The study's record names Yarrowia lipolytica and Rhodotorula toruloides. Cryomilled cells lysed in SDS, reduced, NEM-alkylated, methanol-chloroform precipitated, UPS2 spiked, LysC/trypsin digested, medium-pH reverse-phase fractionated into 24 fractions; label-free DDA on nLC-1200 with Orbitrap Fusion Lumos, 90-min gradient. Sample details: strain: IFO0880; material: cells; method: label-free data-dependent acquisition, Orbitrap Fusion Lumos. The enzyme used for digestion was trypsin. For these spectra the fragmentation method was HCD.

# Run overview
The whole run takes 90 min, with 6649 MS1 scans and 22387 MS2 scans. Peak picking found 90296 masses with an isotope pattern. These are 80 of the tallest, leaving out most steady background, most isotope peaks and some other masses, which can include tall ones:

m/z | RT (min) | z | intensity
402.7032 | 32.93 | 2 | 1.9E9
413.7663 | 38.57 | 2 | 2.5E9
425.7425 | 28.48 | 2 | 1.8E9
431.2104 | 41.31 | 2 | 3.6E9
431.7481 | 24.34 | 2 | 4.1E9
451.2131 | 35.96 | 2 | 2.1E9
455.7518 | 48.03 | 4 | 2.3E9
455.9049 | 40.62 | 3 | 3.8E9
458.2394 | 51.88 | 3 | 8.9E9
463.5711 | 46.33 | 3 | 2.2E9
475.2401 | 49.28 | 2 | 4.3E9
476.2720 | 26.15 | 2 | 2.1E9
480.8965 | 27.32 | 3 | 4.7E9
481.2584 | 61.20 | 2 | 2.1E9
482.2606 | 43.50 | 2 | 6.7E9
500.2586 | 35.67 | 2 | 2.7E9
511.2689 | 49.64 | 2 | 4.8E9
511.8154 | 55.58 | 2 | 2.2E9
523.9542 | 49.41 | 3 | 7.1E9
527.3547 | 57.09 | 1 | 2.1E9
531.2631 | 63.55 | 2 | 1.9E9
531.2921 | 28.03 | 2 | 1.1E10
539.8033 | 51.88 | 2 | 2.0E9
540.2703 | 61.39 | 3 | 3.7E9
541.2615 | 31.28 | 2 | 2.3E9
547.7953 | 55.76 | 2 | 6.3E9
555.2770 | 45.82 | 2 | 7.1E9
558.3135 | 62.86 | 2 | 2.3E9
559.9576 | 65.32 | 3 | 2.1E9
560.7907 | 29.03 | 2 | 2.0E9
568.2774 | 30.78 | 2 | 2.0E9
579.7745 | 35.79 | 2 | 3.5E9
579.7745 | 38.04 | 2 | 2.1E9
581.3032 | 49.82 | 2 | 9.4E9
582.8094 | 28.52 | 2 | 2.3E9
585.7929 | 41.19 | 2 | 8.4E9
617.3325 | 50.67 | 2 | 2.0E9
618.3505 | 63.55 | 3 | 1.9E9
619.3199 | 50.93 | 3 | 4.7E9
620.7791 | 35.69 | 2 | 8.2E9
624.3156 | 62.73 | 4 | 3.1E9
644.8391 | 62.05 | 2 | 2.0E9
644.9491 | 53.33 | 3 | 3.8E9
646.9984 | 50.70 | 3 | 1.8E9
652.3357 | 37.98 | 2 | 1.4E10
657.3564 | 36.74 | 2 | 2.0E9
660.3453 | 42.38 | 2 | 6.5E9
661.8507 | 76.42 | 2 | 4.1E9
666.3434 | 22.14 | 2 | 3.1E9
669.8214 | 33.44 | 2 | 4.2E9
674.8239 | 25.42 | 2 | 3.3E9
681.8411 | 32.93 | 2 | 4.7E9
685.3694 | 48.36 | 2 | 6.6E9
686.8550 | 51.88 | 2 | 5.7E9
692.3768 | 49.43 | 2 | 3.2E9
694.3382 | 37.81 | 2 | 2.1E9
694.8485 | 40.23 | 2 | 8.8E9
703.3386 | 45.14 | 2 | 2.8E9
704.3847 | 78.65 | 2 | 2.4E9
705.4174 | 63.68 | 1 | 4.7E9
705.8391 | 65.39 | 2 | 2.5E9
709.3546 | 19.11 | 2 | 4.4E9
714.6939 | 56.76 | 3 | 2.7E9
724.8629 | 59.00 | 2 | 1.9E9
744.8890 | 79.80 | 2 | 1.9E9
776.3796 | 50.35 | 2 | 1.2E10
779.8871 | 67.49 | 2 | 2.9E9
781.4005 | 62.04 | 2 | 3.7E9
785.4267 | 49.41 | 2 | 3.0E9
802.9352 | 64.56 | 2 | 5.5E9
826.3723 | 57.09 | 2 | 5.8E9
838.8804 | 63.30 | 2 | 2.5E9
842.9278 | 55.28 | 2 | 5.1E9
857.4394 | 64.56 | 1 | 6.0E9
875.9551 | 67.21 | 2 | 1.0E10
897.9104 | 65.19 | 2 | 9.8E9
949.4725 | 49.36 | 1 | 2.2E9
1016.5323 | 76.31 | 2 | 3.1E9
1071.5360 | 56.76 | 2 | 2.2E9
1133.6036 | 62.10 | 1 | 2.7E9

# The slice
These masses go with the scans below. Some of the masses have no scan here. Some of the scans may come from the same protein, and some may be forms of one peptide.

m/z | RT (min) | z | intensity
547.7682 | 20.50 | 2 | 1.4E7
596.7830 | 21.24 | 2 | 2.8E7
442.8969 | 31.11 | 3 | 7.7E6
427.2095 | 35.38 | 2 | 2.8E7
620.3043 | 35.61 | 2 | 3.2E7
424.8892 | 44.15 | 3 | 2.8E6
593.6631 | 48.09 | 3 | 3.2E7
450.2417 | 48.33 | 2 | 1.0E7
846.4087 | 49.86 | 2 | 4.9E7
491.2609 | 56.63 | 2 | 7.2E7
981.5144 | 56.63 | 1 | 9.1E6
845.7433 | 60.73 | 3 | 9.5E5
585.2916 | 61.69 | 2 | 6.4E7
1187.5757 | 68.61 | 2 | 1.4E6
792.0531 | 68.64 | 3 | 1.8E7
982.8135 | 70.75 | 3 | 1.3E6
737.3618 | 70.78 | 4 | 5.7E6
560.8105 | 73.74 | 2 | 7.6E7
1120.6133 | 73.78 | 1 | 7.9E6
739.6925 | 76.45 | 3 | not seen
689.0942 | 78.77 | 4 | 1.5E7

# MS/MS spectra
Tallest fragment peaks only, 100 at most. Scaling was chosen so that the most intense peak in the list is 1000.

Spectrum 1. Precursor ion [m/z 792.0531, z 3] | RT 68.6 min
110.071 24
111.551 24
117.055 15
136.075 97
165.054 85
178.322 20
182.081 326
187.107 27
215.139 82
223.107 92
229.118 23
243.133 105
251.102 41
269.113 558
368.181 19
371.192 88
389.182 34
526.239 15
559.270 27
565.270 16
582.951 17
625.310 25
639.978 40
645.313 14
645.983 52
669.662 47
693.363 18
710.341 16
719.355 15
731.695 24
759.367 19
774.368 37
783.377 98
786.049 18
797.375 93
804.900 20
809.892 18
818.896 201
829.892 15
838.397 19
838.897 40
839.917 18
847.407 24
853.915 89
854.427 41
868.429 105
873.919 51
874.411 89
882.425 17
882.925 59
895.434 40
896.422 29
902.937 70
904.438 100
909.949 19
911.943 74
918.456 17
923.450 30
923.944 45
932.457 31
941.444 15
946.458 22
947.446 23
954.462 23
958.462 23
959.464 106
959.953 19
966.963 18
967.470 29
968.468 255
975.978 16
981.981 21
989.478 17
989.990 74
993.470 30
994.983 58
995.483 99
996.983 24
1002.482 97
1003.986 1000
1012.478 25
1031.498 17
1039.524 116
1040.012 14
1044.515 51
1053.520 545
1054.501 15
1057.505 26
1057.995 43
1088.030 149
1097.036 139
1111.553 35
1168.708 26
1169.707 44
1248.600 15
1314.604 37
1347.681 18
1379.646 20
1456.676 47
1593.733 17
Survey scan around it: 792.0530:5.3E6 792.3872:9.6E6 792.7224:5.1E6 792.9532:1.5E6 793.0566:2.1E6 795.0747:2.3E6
Candidate: LEQPYQHVGFDAAHLTQAVSY, 0.99
Source protein: BY PROTMAP: gi|472587935|gb|EMS25431.1| a-pheromone processing metallopeptidase ste23 [Rhodosporidium toruloides NP11] gi|647401563|emb|CDR47887.1| RHTO0S15e03290g1_1 [Rhodosporidium toruloides] (FGENESH: predicted gene_7.401, A0A0K3CI19)
Assigned peaks: [(182.081, "y1"), (269.113, "y2"), (368.181, "y3"), (918.456, "y8"), (1379.646, "y13"), (1002.482, "y18^2"), (243.133, "b2"), (371.192, "b3"), (759.367, "b6"), (896.422, "b7"), (995.483, "b8"), (1314.604, "b11"), (1456.676, "b13"), (1593.733, "b14"), (797.375, "b14^2"), (853.915, "b15^2"), (904.438, "b16^2"), (968.468, "b17^2"), (1003.986, "b18^2"), (1053.520, "b19^2"), (1097.036, "b20^2"), (251.102, "y2-H2O"), (993.470, "y18-H2O^2"), (1057.505, "y19-H2O^2"), (1057.995, "y19-NH3^2"), (895.434, "b16-H2O^2"), (959.464, "b17-H2O^2"), (959.953, "b17-NH3^2"), (994.983, "b18-H2O^2"), (1044.515, "b19-H2O^2"), (1088.030, "b20-H2O^2"), (215.139, "a2"), (868.429, "a7"), (786.049, "precursor-H2O^3"), (187.107, "VS internal"), (389.182, "QPY internal"), (526.239, "PYQH internal"), (625.310, "PYQHV internal"), (110.071, "imm H"), (136.075, "imm Y")]

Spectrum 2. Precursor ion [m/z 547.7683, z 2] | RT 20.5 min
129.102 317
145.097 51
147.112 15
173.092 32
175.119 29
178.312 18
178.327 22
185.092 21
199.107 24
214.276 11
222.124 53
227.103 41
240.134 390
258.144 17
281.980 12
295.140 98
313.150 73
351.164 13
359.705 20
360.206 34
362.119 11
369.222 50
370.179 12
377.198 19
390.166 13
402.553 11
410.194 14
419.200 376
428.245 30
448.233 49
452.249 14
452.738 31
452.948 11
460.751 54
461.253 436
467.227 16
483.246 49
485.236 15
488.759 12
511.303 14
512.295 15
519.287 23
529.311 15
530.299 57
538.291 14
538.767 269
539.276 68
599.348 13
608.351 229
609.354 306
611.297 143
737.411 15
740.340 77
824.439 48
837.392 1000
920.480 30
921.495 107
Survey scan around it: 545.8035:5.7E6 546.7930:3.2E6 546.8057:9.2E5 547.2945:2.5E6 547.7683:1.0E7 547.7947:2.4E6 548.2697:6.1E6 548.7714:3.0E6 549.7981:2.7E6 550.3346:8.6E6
Candidate: EKPEYAMAR, 0.99
Source protein: Wbp11/ELF5/Saf1 N-terminal domain-containing protein (FGENESH: predicted gene_1.495, A0A0K3C4R6)
Assigned peaks: [(175.119, "y1"), (377.198, "y3"), (448.233, "y4"), (611.297, "y5"), (740.340, "y6"), (837.392, "y7"), (419.200, "y7^2"), (483.246, "y8^2"), (258.144, "b2"), (410.194, "y7-H2O^2"), (240.134, "b2-H2O"), (351.164, "b6-NH3^2"), (538.767, "precursor-H2O^2"), (199.107, "PE-CO internal"), (227.103, "PE internal"), (390.166, "PEY internal")]

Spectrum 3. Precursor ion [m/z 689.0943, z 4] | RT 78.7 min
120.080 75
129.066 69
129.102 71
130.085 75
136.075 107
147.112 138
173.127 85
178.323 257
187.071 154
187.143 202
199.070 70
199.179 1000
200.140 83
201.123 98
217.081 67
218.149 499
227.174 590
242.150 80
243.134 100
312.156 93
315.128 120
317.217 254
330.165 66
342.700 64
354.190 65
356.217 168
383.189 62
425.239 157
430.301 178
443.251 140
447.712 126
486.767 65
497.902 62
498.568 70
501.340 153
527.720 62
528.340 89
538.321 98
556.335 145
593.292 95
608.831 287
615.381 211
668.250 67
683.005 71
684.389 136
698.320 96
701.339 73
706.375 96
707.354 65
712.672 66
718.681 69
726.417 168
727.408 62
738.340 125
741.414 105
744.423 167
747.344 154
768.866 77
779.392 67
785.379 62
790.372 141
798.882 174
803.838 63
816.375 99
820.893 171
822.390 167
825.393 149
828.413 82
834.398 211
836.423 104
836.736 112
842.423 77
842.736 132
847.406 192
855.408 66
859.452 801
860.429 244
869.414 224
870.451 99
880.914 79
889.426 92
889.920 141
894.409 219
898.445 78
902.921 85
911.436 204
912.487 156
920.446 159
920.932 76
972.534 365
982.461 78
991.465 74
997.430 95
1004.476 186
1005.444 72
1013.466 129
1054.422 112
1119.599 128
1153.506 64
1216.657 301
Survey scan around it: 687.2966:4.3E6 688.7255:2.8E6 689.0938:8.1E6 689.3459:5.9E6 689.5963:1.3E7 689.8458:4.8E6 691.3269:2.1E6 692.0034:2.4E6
Candidate: no reliable match

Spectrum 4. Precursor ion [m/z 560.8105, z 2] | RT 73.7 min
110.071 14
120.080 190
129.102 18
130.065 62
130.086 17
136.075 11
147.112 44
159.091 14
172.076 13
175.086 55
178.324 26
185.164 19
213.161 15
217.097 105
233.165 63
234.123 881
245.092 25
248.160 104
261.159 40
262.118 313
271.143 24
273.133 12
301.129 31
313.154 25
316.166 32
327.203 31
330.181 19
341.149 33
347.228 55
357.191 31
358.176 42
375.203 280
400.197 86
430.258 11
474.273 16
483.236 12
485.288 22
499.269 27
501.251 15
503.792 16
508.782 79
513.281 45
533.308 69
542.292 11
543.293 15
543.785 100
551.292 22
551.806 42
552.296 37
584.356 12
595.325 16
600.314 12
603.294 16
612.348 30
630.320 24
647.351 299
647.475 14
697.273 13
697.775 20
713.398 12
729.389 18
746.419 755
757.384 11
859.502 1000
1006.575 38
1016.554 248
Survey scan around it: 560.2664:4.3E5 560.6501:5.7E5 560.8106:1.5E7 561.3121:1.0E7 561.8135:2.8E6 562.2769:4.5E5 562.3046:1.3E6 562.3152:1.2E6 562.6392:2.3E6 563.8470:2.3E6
Candidate: NFLVNWVTK, 0.99
Source protein: BY PROTMAP: gi|472588285|gb|EMS25757.1| Globin domain containing protein [Rhodosporidium toruloides NP11] gi|647396072|emb|CDR38094.1| RHTO0S03e03400g1_1 [Rhodosporidium toruloides] (FGENESH: predicted gene_8.174, A0A0K3CHN7)
Assigned peaks: [(147.112, "y1"), (248.160, "y2"), (347.228, "y3"), (533.308, "y4"), (647.351, "y5"), (746.419, "y6"), (859.502, "y7"), (430.258, "y7^2"), (1006.575, "y8"), (503.792, "y8^2"), (262.118, "b2"), (375.203, "b3"), (474.273, "b4"), (129.102, "y1-H2O"), (130.086, "y1-NH3"), (630.320, "y5-NH3"), (729.389, "y6-NH3"), (245.092, "b2-NH3"), (357.191, "b3-H2O"), (358.176, "b3-NH3"), (234.123, "a2"), (551.806, "precursor-H2O^2"), (552.296, "precursor-NH3^2"), (185.164, "LV-CO internal"), (213.161, "LV internal"), (233.165, "FL-CO internal"), (261.159, "FL internal"), (273.133, "NW-CO internal"), (301.129, "NW internal"), (327.203, "LVN internal"), (400.197, "VNW internal"), (499.269, "VNWV internal"), (513.281, "LVNW internal"), (120.080, "imm F"), (159.091, "imm W")]

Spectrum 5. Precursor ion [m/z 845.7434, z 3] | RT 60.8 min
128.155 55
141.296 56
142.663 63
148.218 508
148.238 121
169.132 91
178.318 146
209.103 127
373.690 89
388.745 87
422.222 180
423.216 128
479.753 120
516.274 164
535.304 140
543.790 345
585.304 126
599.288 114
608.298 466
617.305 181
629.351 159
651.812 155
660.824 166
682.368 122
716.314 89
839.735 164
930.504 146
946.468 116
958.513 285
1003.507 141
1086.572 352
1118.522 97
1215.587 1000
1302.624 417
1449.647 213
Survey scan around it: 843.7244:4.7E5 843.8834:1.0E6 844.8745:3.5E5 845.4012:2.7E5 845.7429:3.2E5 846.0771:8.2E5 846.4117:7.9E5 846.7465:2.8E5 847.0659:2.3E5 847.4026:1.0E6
Candidate: AHHGIITDLQM(+15.99)SPDGTYFITSSK, 0.99
Source protein: Eukaryotic translation initiation factor 3 subunit I (FGENESH: predicted gene_14.185, A0A0K3CMA7)
Assigned peaks: [(422.222, "y4"), (535.304, "y5"), (682.368, "y6"), (1003.507, "y9"), (1118.522, "y10"), (1215.587, "y11"), (608.298, "y11^2"), (1302.624, "y12"), (651.812, "y12^2"), (1449.647, "y13"), (209.103, "b2"), (516.274, "b5"), (629.351, "b6"), (423.216, "b8^2"), (958.513, "b9"), (479.753, "b9^2"), (1086.572, "b10"), (543.790, "b10^2"), (617.305, "b11^2"), (660.824, "b12^2"), (599.288, "y11-H2O^2"), (716.314, "y13-H2O^2"), (839.735, "precursor-H2O^3")]

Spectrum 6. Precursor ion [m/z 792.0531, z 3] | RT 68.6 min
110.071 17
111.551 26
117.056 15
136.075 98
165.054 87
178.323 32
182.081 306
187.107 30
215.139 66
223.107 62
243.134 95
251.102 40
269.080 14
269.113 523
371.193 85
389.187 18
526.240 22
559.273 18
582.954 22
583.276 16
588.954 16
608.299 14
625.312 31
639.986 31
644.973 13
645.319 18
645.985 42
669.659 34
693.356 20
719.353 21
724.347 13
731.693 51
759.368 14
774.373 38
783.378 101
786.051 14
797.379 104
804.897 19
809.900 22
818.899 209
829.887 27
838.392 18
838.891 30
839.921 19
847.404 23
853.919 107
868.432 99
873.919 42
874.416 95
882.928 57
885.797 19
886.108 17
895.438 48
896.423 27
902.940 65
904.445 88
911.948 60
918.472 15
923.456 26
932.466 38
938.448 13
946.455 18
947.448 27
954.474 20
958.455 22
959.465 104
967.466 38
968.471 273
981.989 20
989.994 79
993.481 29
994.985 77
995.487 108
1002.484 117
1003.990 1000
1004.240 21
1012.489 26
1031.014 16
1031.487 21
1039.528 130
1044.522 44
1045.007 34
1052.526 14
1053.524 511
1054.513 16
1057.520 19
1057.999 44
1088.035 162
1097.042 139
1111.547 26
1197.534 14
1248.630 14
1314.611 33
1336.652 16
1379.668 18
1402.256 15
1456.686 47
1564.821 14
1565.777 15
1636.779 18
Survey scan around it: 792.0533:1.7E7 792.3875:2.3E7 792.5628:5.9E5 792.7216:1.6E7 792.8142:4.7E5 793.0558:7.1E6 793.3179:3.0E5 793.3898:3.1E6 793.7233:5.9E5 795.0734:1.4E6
Same precursor as scan 1 and at about the same time. The peaks in common include scan 1's b18^2, b19^2, b20^2, y1, y2, y8, y13 and y18^2.
Candidate: LEQPYQHVGFDAAHLTQAVSY, 0.99
Source protein: BY PROTMAP: gi|472587935|gb|EMS25431.1| a-pheromone processing metallopeptidase ste23 [Rhodosporidium toruloides NP11] gi|647401563|emb|CDR47887.1| RHTO0S15e03290g1_1 [Rhodosporidium toruloides] (FGENESH: predicted gene_7.401, A0A0K3CI19)
Assigned peaks: [(182.081, "y1"), (269.113, "y2"), (918.472, "y8"), (1379.668, "y13"), (1002.484, "y18^2"), (243.134, "b2"), (371.193, "b3"), (759.368, "b6"), (896.423, "b7"), (995.487, "b8"), (1052.526, "b9"), (1314.611, "b11"), (1456.686, "b13"), (797.379, "b14^2"), (853.919, "b15^2"), (904.445, "b16^2"), (968.471, "b17^2"), (1003.990, "b18^2"), (1053.524, "b19^2"), (1097.042, "b20^2"), (251.102, "y2-H2O"), (993.481, "y18-H2O^2"), (1057.999, "y19-NH3^2"), (895.438, "b16-H2O^2"), (959.465, "b17-H2O^2"), (994.985, "b18-H2O^2"), (1044.522, "b19-H2O^2"), (1045.007, "b19-NH3^2"), (1088.035, "b20-H2O^2"), (215.139, "a2"), (868.432, "a7"), (786.051, "precursor-H2O^3"), (187.107, "VS internal"), (526.240, "PYQH internal"), (625.312, "PYQHV internal"), (110.071, "imm H"), (136.075, "imm Y")]

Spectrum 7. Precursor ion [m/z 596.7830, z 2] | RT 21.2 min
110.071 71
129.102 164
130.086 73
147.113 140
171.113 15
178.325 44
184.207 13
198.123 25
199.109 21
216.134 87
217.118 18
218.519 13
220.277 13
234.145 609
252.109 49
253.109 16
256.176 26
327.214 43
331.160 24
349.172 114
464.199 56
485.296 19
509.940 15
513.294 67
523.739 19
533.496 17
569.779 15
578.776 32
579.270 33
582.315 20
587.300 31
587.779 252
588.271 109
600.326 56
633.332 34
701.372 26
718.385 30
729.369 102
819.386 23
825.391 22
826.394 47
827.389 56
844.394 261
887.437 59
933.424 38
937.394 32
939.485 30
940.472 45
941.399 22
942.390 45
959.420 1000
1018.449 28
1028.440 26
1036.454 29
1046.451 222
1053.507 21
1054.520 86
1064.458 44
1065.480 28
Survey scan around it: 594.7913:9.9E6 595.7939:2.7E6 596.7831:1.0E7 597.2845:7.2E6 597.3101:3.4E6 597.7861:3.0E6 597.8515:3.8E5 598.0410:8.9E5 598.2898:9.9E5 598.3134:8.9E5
Candidate: RVAWSEDDSK, 0.99
Source protein: Eukaryotic translation initiation factor 3 subunit I (FGENESH: predicted gene_14.185, A0A0K3CMA7)
Assigned peaks: [(147.113, "y1"), (234.145, "y2"), (349.172, "y3"), (464.199, "y4"), (937.394, "y8"), (1036.454, "y9"), (256.176, "b2"), (327.214, "b3"), (513.294, "b4"), (600.326, "b5"), (729.369, "b6"), (844.394, "b7"), (959.420, "b8"), (1046.451, "b9"), (129.102, "y1-H2O"), (130.086, "y1-NH3"), (216.134, "y2-H2O"), (217.118, "y2-NH3"), (331.160, "y3-H2O"), (1018.449, "y9-H2O"), (582.315, "b5-H2O"), (942.390, "b8-NH3"), (1028.440, "b9-H2O"), (485.296, "a4"), (701.372, "a6"), (587.779, "precursor-H2O^2"), (588.271, "precursor-NH3^2"), (171.113, "VA internal")]

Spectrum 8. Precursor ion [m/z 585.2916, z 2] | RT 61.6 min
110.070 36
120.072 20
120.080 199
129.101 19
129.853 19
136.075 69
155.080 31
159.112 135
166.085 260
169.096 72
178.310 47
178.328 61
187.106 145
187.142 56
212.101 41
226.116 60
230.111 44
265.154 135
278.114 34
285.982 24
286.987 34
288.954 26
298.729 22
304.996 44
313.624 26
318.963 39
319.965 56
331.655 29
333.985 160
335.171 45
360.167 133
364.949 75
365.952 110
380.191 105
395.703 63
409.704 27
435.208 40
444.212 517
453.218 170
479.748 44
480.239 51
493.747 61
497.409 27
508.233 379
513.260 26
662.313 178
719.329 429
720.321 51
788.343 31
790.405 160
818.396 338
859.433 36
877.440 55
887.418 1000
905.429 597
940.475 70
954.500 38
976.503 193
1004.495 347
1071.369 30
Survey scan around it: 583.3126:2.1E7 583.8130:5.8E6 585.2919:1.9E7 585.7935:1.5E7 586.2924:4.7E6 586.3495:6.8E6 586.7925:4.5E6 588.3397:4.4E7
Candidate: RMGYPGGVSVF, 0.99
Source protein: Eukaryotic translation initiation factor 3 subunit I (FGENESH: predicted gene_14.185, A0A0K3CMA7)
Assigned peaks: [(166.085, "y1"), (265.154, "y2"), (508.233, "b4"), (662.313, "b6"), (331.655, "b6^2"), (719.329, "b7"), (360.167, "b7^2"), (818.396, "b8"), (409.704, "b8^2"), (905.429, "b9"), (453.218, "b9^2"), (1004.495, "b10"), (887.418, "b9-H2O"), (444.212, "b9-H2O^2"), (493.747, "b10-H2O^2"), (480.239, "a4"), (790.405, "a8"), (976.503, "a10"), (155.080, "PG internal"), (159.112, "VS-CO internal"), (169.096, "VS-H2O internal"), (187.106, "VS internal"), (212.101, "PGG internal"), (120.080, "imm F"), (136.075, "imm Y")]

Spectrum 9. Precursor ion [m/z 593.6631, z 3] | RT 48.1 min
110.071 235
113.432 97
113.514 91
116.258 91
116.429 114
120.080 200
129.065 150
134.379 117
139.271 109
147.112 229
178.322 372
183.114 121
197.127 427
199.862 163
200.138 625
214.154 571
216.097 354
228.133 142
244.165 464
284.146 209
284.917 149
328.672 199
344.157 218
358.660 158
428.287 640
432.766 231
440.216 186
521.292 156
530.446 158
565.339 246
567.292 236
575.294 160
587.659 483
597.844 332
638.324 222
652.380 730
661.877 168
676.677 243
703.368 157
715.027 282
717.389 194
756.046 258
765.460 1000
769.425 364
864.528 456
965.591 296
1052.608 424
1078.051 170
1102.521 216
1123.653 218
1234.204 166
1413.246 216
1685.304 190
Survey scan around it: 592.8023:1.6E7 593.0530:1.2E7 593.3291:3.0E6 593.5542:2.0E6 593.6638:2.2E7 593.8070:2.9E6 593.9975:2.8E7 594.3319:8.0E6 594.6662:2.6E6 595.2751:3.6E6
Candidate: QISQQAASTVLSHPLAK, 0.99
Source protein: GTPase-activating protein gyp7 (FGENESH: predicted gene_3.215, A0A0K3CAK5)
Assigned peaks: [(147.112, "y1"), (428.287, "y4"), (565.339, "y5"), (652.380, "y6"), (765.460, "y7"), (864.528, "y8"), (432.766, "y8^2"), (965.591, "y9"), (1052.608, "y10"), (1123.653, "y11"), (597.844, "y12^2"), (661.877, "y13^2"), (769.425, "y15^2"), (200.138, "y2-H2O"), (717.389, "y14-NH3^2"), (440.216, "b4-NH3"), (567.292, "b5-H2O"), (638.324, "b6-H2O"), (214.154, "a2"), (587.659, "precursor-H2O^3"), (216.097, "SQ internal"), (344.157, "SQQ internal"), (110.071, "imm H")]

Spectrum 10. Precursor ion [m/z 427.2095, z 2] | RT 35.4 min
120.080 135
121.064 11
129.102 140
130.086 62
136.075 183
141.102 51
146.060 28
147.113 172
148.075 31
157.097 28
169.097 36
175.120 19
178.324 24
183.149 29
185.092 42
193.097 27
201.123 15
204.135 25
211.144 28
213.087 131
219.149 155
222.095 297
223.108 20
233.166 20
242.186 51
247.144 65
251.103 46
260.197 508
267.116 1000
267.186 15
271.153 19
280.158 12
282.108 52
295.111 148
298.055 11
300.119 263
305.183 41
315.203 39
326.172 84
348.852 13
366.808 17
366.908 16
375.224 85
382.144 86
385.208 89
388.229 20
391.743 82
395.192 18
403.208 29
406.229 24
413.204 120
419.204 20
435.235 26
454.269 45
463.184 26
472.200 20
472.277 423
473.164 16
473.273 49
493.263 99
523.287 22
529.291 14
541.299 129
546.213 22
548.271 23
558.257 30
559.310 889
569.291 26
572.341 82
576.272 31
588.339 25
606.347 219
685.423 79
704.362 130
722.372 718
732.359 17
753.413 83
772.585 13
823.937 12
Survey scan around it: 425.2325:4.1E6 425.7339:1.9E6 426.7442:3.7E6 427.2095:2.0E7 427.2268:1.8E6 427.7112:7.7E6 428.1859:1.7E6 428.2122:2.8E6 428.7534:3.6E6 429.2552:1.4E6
Candidate: MYSPDLK, 0.99
Source protein: PAN2-PAN3 deadenylation complex subunit PAN3 (PAN3, A0A061BGX9)
Assigned peaks: [(147.113, "y1"), (260.197, "y2"), (375.224, "y3"), (472.277, "y4"), (559.310, "y5"), (280.158, "y5^2"), (722.372, "y6"), (295.111, "b2"), (382.144, "b3"), (129.102, "y1-H2O"), (130.086, "y1-NH3"), (242.186, "y2-H2O"), (454.269, "y4-H2O"), (541.299, "y5-H2O"), (271.153, "y5-H2O^2"), (704.362, "y6-H2O"), (267.116, "a2"), (157.097, "SP-CO internal"), (185.092, "SP internal"), (213.087, "PD internal"), (223.108, "YS-CO internal"), (251.103, "YS internal"), (282.108, "SPD-H2O internal"), (300.119, "SPD internal"), (326.172, "PDL internal"), (413.204, "SPDL internal"), (463.184, "YSPD internal"), (136.075, "imm Y")]

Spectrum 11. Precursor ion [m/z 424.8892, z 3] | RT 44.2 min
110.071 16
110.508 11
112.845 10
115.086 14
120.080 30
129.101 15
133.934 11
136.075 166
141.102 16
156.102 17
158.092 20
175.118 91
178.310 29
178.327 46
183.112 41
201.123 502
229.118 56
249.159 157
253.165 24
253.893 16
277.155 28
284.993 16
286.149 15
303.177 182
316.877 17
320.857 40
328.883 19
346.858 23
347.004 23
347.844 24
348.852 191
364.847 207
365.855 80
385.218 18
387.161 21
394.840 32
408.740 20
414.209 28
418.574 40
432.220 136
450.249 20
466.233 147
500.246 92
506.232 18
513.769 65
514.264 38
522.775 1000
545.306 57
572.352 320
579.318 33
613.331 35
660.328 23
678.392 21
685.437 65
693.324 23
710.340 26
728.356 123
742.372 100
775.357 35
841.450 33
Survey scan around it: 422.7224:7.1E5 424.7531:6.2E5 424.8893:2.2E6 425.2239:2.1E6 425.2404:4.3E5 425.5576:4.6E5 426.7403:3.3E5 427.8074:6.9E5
Candidate: DLIRDDLEQR, 0.99
Source protein: BY PROTMAP: gi|472588285|gb|EMS25757.1| Globin domain containing protein [Rhodosporidium toruloides NP11] gi|647396072|emb|CDR38094.1| RHTO0S03e03400g1_1 [Rhodosporidium toruloides] (FGENESH: predicted gene_8.174, A0A0K3CHN7)
Assigned peaks: [(175.118, "y1"), (303.177, "y2"), (432.220, "y3"), (545.306, "y4"), (660.328, "y5"), (775.357, "y6"), (466.233, "y7^2"), (522.775, "y8^2"), (348.852, "y8^3"), (579.318, "y9^2"), (229.118, "b2"), (613.331, "b5"), (728.356, "b6"), (158.092, "y1-NH3"), (286.149, "y2-NH3"), (414.209, "y3-H2O"), (513.769, "y8-H2O^2"), (514.264, "y8-NH3^2"), (710.340, "b6-H2O"), (201.123, "a2"), (385.218, "IRD internal"), (387.161, "RDD internal"), (500.246, "IRDD internal")]

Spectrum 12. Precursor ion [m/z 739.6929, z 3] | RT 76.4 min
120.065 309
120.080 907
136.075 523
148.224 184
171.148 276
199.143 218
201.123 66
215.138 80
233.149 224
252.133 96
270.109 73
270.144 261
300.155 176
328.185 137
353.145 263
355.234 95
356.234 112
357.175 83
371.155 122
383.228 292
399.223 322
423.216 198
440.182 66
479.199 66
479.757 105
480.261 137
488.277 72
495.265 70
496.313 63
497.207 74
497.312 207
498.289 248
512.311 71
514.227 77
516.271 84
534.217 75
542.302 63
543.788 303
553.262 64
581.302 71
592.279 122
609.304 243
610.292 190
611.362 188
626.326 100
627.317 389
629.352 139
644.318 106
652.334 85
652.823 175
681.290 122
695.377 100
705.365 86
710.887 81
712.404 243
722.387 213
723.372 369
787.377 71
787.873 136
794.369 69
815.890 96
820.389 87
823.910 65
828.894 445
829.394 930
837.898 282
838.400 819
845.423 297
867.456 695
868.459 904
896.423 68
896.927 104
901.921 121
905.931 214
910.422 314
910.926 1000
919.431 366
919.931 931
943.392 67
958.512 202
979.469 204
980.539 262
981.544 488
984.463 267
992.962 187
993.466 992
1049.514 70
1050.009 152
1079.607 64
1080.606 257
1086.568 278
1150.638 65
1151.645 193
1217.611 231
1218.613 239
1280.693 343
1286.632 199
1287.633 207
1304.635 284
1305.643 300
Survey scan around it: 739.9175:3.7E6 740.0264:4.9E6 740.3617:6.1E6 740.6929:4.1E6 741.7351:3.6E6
Relative to scan 5, the neutral mass is about 318.15 Da lighter. The peaks in common include that scan's b5, b6, b8^2, b9, b9^2, b10 and b10^2.
Candidate: AHHGIITDLQMSPDGTYFIT, 0.99
Source protein: Eukaryotic translation initiation factor 3 subunit I (FGENESH: predicted gene_14.185, A0A0K3CMA7)
Assigned peaks: [(120.065, "y1"), (233.149, "y2"), (644.318, "y5"), (516.271, "b5"), (629.352, "b6"), (845.423, "b8"), (423.216, "b8^2"), (958.512, "b9"), (479.757, "b9^2"), (1086.568, "b10"), (543.788, "b10^2"), (1217.611, "b11"), (609.304, "b11^2"), (1304.635, "b12"), (652.823, "b12^2"), (787.377, "b15^2"), (837.898, "b16^2"), (919.431, "b17^2"), (992.962, "b18^2"), (1049.514, "b19^2"), (215.138, "y2-H2O"), (626.326, "y5-H2O"), (1286.632, "b12-H2O"), (1287.633, "b12-NH3"), (828.894, "b16-H2O^2"), (829.394, "b16-NH3^2"), (910.422, "b17-H2O^2"), (910.926, "b17-NH3^2"), (984.463, "b18-NH3^2"), (270.109, "PDG internal"), (357.175, "DLQ internal"), (371.155, "PDGT internal"), (534.217, "PDGTY internal"), (681.290, "PDGTYF internal"), (120.080, "imm F"), (136.075, "imm Y"), (1050.009, "b19^2 iso1"), (1218.613, "b11 iso1"), (1305.643, "b12 iso1")]

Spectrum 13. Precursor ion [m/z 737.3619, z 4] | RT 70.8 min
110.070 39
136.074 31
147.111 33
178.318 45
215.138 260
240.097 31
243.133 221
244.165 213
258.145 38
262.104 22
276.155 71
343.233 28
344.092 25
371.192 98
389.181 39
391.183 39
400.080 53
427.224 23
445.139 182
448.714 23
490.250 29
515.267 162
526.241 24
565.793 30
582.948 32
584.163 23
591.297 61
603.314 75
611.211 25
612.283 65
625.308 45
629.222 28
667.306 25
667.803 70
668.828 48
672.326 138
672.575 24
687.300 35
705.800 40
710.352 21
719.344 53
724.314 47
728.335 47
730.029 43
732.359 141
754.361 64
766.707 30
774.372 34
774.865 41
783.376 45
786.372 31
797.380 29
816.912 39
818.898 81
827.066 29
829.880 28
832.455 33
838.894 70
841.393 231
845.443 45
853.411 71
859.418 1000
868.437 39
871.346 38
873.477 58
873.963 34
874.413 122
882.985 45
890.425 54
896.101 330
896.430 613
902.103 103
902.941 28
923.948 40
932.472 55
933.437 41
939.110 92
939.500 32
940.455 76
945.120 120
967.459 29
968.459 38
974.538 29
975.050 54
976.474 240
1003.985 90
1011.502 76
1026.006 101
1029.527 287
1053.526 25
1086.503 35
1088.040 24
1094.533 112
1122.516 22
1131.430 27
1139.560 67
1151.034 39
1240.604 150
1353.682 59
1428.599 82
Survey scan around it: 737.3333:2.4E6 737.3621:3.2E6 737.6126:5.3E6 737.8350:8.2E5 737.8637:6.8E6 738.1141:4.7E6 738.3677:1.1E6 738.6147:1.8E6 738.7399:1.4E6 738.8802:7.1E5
Compared with scan 1, this peptide measures about 572.28 Da heavier. Recurring here: that scan's b2, b3, b7, b14^2, b17^2, b18^2 and b19^2. Moved by the same mass: scan 1's y1 to 754.361 (y6 here), y2 to 841.393 (y7 here), y3 to 940.455 (y8 here).
Candidate: LEQPYQHVGFDAAHLTQAVSYTVDEK, 0.99
Source protein: BY PROTMAP: gi|472587935|gb|EMS25431.1| a-pheromone processing metallopeptidase ste23 [Rhodosporidium toruloides NP11] gi|647401563|emb|CDR47887.1| RHTO0S15e03290g1_1 [Rhodosporidium toruloides] (FGENESH: predicted gene_7.401, A0A0K3CI19)
Assigned peaks: [(147.111, "y1"), (276.155, "y2"), (391.183, "y3"), (490.250, "y4"), (591.297, "y5"), (754.361, "y6"), (841.393, "y7"), (940.455, "y8"), (1011.502, "y9"), (1139.560, "y10"), (1240.604, "y11"), (1353.682, "y12"), (816.912, "y15^2"), (976.474, "y18^2"), (1026.006, "y19^2"), (1094.533, "y20^2"), (730.029, "y20^3"), (827.066, "y22^3"), (859.418, "y23^3"), (902.103, "y24^3"), (945.120, "y25^3"), (243.133, "b2"), (371.192, "b3"), (896.430, "b7"), (448.714, "b7^2"), (797.380, "b14^2"), (968.459, "b17^2"), (1003.985, "b18^2"), (1053.526, "b19^2"), (258.145, "y2-H2O"), (1122.516, "y10-NH3"), (612.283, "y11-NH3^2"), (668.828, "y12-NH3^2"), (967.459, "y18-H2O^2"), (1088.040, "b20-H2O^2"), (215.138, "a2"), (389.181, "QPY internal"), (526.241, "PYQH internal"), (625.308, "PYQHV internal"), (110.070, "imm H"), (136.074, "imm Y")]
Probable co-eluting peptide: C(+125.05)DTPSLEMEVPK (2+), giving y2 244.165, y3 343.233, b2 344.092, b3 445.139, y5 603.314, b5 629.222, y6 732.359, y7 845.443, b7 871.346, y8 932.472, y9 1029.527, b9 1131.430

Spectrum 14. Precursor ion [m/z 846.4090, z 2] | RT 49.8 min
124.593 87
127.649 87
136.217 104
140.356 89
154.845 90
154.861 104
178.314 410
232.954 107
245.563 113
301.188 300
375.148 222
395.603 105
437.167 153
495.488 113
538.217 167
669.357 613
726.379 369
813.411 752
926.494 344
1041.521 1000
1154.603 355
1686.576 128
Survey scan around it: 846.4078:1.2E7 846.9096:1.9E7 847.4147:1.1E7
Candidate: TSGEYIDISGPPSSPGK, 0.99
Source protein: Restriction of telomere capping protein 4 (AAT19DRAFT_8738, A0A2T0AI73)
Assigned peaks: [(301.188, "y3"), (669.357, "y7"), (726.379, "y8"), (813.411, "y9"), (926.494, "y10"), (1041.521, "y11"), (1154.603, "y12"), (375.148, "b4"), (538.217, "b5"), (437.167, "SGEY internal")]

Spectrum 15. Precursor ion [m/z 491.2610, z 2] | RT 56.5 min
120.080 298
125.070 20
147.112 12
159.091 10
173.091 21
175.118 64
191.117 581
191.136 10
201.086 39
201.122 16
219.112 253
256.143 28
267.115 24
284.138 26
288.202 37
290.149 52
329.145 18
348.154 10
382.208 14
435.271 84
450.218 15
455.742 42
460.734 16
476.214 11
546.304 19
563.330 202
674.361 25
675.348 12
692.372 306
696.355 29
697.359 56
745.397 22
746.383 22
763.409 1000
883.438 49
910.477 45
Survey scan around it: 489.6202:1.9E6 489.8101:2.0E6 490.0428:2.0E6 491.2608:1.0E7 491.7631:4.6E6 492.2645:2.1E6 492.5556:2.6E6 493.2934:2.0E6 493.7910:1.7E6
Candidate: AFAEQFLR, 0.99
Source protein: BY PROTMAP: gi|472587935|gb|EMS25431.1| a-pheromone processing metallopeptidase ste23 [Rhodosporidium toruloides NP11] gi|647401563|emb|CDR47887.1| RHTO0S15e03290g1_1 [Rhodosporidium toruloides] (FGENESH: predicted gene_7.401, A0A0K3CI19)
Assigned peaks: [(175.118, "y1"), (288.202, "y2"), (435.271, "y3"), (563.330, "y4"), (692.372, "y5"), (763.409, "y6"), (382.208, "y6^2"), (910.477, "y7"), (455.742, "y7^2"), (219.112, "b2"), (290.149, "b3"), (546.304, "y4-NH3"), (674.361, "y5-H2O"), (675.348, "y5-NH3"), (745.397, "y6-H2O"), (746.383, "y6-NH3"), (191.117, "a2"), (173.091, "AE-CO internal"), (201.086, "AE internal"), (329.145, "AEQ internal"), (348.154, "FAE internal"), (476.214, "FAEQ internal"), (120.080, "imm F")]

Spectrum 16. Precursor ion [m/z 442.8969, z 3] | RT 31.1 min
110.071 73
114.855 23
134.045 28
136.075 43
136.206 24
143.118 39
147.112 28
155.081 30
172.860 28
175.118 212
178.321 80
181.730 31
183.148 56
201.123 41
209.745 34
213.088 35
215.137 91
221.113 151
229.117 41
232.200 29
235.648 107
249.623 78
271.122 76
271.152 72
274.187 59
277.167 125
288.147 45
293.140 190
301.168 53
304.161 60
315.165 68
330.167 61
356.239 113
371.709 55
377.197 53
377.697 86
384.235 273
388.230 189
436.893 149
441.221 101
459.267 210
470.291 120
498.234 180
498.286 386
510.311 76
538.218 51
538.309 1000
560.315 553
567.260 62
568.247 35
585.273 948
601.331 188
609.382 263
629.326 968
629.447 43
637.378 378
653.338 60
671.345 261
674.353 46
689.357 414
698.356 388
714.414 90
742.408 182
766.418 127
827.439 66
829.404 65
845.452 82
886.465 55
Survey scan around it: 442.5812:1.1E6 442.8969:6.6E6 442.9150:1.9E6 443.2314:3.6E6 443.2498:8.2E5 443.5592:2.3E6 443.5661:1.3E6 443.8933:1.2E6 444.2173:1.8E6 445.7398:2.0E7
Candidate: MRPLMLSGHER, 0.99
Source protein: Eukaryotic translation initiation factor 3 subunit I (FGENESH: predicted gene_14.185, A0A0K3CMA7)
Assigned peaks: [(175.118, "y1"), (304.161, "y2"), (441.221, "y3"), (221.113, "y3^2"), (498.234, "y4"), (249.623, "y4^2"), (585.273, "y5"), (293.140, "y5^2"), (698.356, "y6"), (829.404, "y7"), (288.147, "b2"), (498.286, "b4"), (629.326, "b5"), (315.165, "b5^2"), (742.408, "b6"), (371.709, "b6^2"), (886.465, "b8"), (567.260, "y5-H2O"), (568.247, "y5-NH3"), (271.122, "b2-NH3"), (470.291, "a4"), (601.331, "a5"), (714.414, "a6"), (436.893, "precursor-H2O^3"), (201.123, "LS internal"), (110.071, "imm H")]

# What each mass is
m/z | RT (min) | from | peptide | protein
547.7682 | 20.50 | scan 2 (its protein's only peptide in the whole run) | EKPEYAMAR | Wbp11/ELF5/Saf1 N-terminal domain-containing protein (A0A0K3C4R6) (rests on one peptide)
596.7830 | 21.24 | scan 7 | RVAWSEDDSK | Eukaryotic translation initiation factor 3 subunit I (A0A0K3CMA7)
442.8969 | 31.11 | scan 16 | MRPLMLSGHER | Eukaryotic translation initiation factor 3 subunit I (A0A0K3CMA7)
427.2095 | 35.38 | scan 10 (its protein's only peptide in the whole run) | MYSPDLK | PAN3 (rests on one peptide)
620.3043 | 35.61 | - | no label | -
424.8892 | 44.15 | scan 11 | DLIRDDLEQR | BY PROTMAP: gi|472588285|gb|EMS25757.1| Globin domain containing protein [Rhodosporidium toruloides NP11] gi|647396072|emb|CDR38094.1| RHTO0S03e03400g1_1 [Rhodosporidium toruloides] (A0A0K3CHN7)
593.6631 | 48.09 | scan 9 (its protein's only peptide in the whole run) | QISQQAASTVLSHPLAK | GTPase-activating protein gyp7 (A0A0K3CAK5) (rests on one peptide)
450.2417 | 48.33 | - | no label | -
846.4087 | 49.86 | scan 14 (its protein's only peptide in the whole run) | TSGEYIDISGPPSSPGK | Restriction of telomere capping protein 4 (A0A2T0AI73) (rests on one peptide)
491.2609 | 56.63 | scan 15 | AFAEQFLR | BY PROTMAP: gi|472587935|gb|EMS25431.1| a-pheromone processing metallopeptidase ste23 [Rhodosporidium toruloides NP11] gi|647401563|emb|CDR47887.1| RHTO0S15e03290g1_1 [Rhodosporidium toruloides] (A0A0K3CI19)
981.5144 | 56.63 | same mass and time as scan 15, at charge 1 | AFAEQFLR | BY PROTMAP: gi|472587935|gb|EMS25431.1| a-pheromone processing metallopeptidase ste23 [Rhodosporidium toruloides NP11] gi|647401563|emb|CDR47887.1| RHTO0S15e03290g1_1 [Rhodosporidium toruloides] (A0A0K3CI19)
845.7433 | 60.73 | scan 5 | AHHGIITDLQM(+15.99)SPDGTYFITSSK | Eukaryotic translation initiation factor 3 subunit I (A0A0K3CMA7)
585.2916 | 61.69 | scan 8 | RMGYPGGVSVF | Eukaryotic translation initiation factor 3 subunit I (A0A0K3CMA7)
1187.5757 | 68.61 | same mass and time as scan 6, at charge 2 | LEQPYQHVGFDAAHLTQAVSY | BY PROTMAP: gi|472587935|gb|EMS25431.1| a-pheromone processing metallopeptidase ste23 [Rhodosporidium toruloides NP11] gi|647401563|emb|CDR47887.1| RHTO0S15e03290g1_1 [Rhodosporidium toruloides] (A0A0K3CI19)
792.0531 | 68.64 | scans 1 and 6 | LEQPYQHVGFDAAHLTQAVSY | BY PROTMAP: gi|472587935|gb|EMS25431.1| a-pheromone processing metallopeptidase ste23 [Rhodosporidium toruloides NP11] gi|647401563|emb|CDR47887.1| RHTO0S15e03290g1_1 [Rhodosporidium toruloides] (A0A0K3CI19)
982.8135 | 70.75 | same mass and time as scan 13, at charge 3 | LEQPYQHVGFDAAHLTQAVSYTVDEK | BY PROTMAP: gi|472587935|gb|EMS25431.1| a-pheromone processing metallopeptidase ste23 [Rhodosporidium toruloides NP11] gi|647401563|emb|CDR47887.1| RHTO0S15e03290g1_1 [Rhodosporidium toruloides] (A0A0K3CI19)
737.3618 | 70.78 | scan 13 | LEQPYQHVGFDAAHLTQAVSYTVDEK | BY PROTMAP: gi|472587935|gb|EMS25431.1| a-pheromone processing metallopeptidase ste23 [Rhodosporidium toruloides NP11] gi|647401563|emb|CDR47887.1| RHTO0S15e03290g1_1 [Rhodosporidium toruloides] (A0A0K3CI19)
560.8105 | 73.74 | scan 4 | NFLVNWVTK | BY PROTMAP: gi|472588285|gb|EMS25757.1| Globin domain containing protein [Rhodosporidium toruloides NP11] gi|647396072|emb|CDR38094.1| RHTO0S03e03400g1_1 [Rhodosporidium toruloides] (A0A0K3CHN7)
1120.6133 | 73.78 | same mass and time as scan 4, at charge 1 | NFLVNWVTK | BY PROTMAP: gi|472588285|gb|EMS25757.1| Globin domain containing protein [Rhodosporidium toruloides NP11] gi|647396072|emb|CDR38094.1| RHTO0S03e03400g1_1 [Rhodosporidium toruloides] (A0A0K3CHN7)
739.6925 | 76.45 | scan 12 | AHHGIITDLQMSPDGTYFIT | Eukaryotic translation initiation factor 3 subunit I (A0A0K3CMA7)
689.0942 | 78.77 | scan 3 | no label | -

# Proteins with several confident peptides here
- Scans 1, 6, 13 and 15: 3 peptides of BY PROTMAP: gi|472587935|gb|EMS25431.1| a-pheromone processing metallopeptidase ste23 [Rhodosporidium toruloides NP11] gi|647401563|emb|CDR47887.1| RHTO0S15e03290g1_1 [Rhodosporidium toruloides] (FGENESH: predicted gene_7.401, A0A0K3CI19). These scans cover residues 736-761 and 1062-1069 of its 1130 residues.
- Scans 4 and 11: 2 peptides of BY PROTMAP: gi|472588285|gb|EMS25757.1| Globin domain containing protein [Rhodosporidium toruloides NP11] gi|647396072|emb|CDR38094.1| RHTO0S03e03400g1_1 [Rhodosporidium toruloides] (FGENESH: predicted gene_8.174, A0A0K3CHN7). These scans cover residues 15-24 and 104-112 of its 227 residues.
- Scans 5, 7, 8, 12 and 16: 5 peptides of Eukaryotic translation initiation factor 3 subunit I (FGENESH: predicted gene_14.185, A0A0K3CMA7). These scans cover residues 1-11, 98-107, 115-125 and 189-211 of its 345 residues.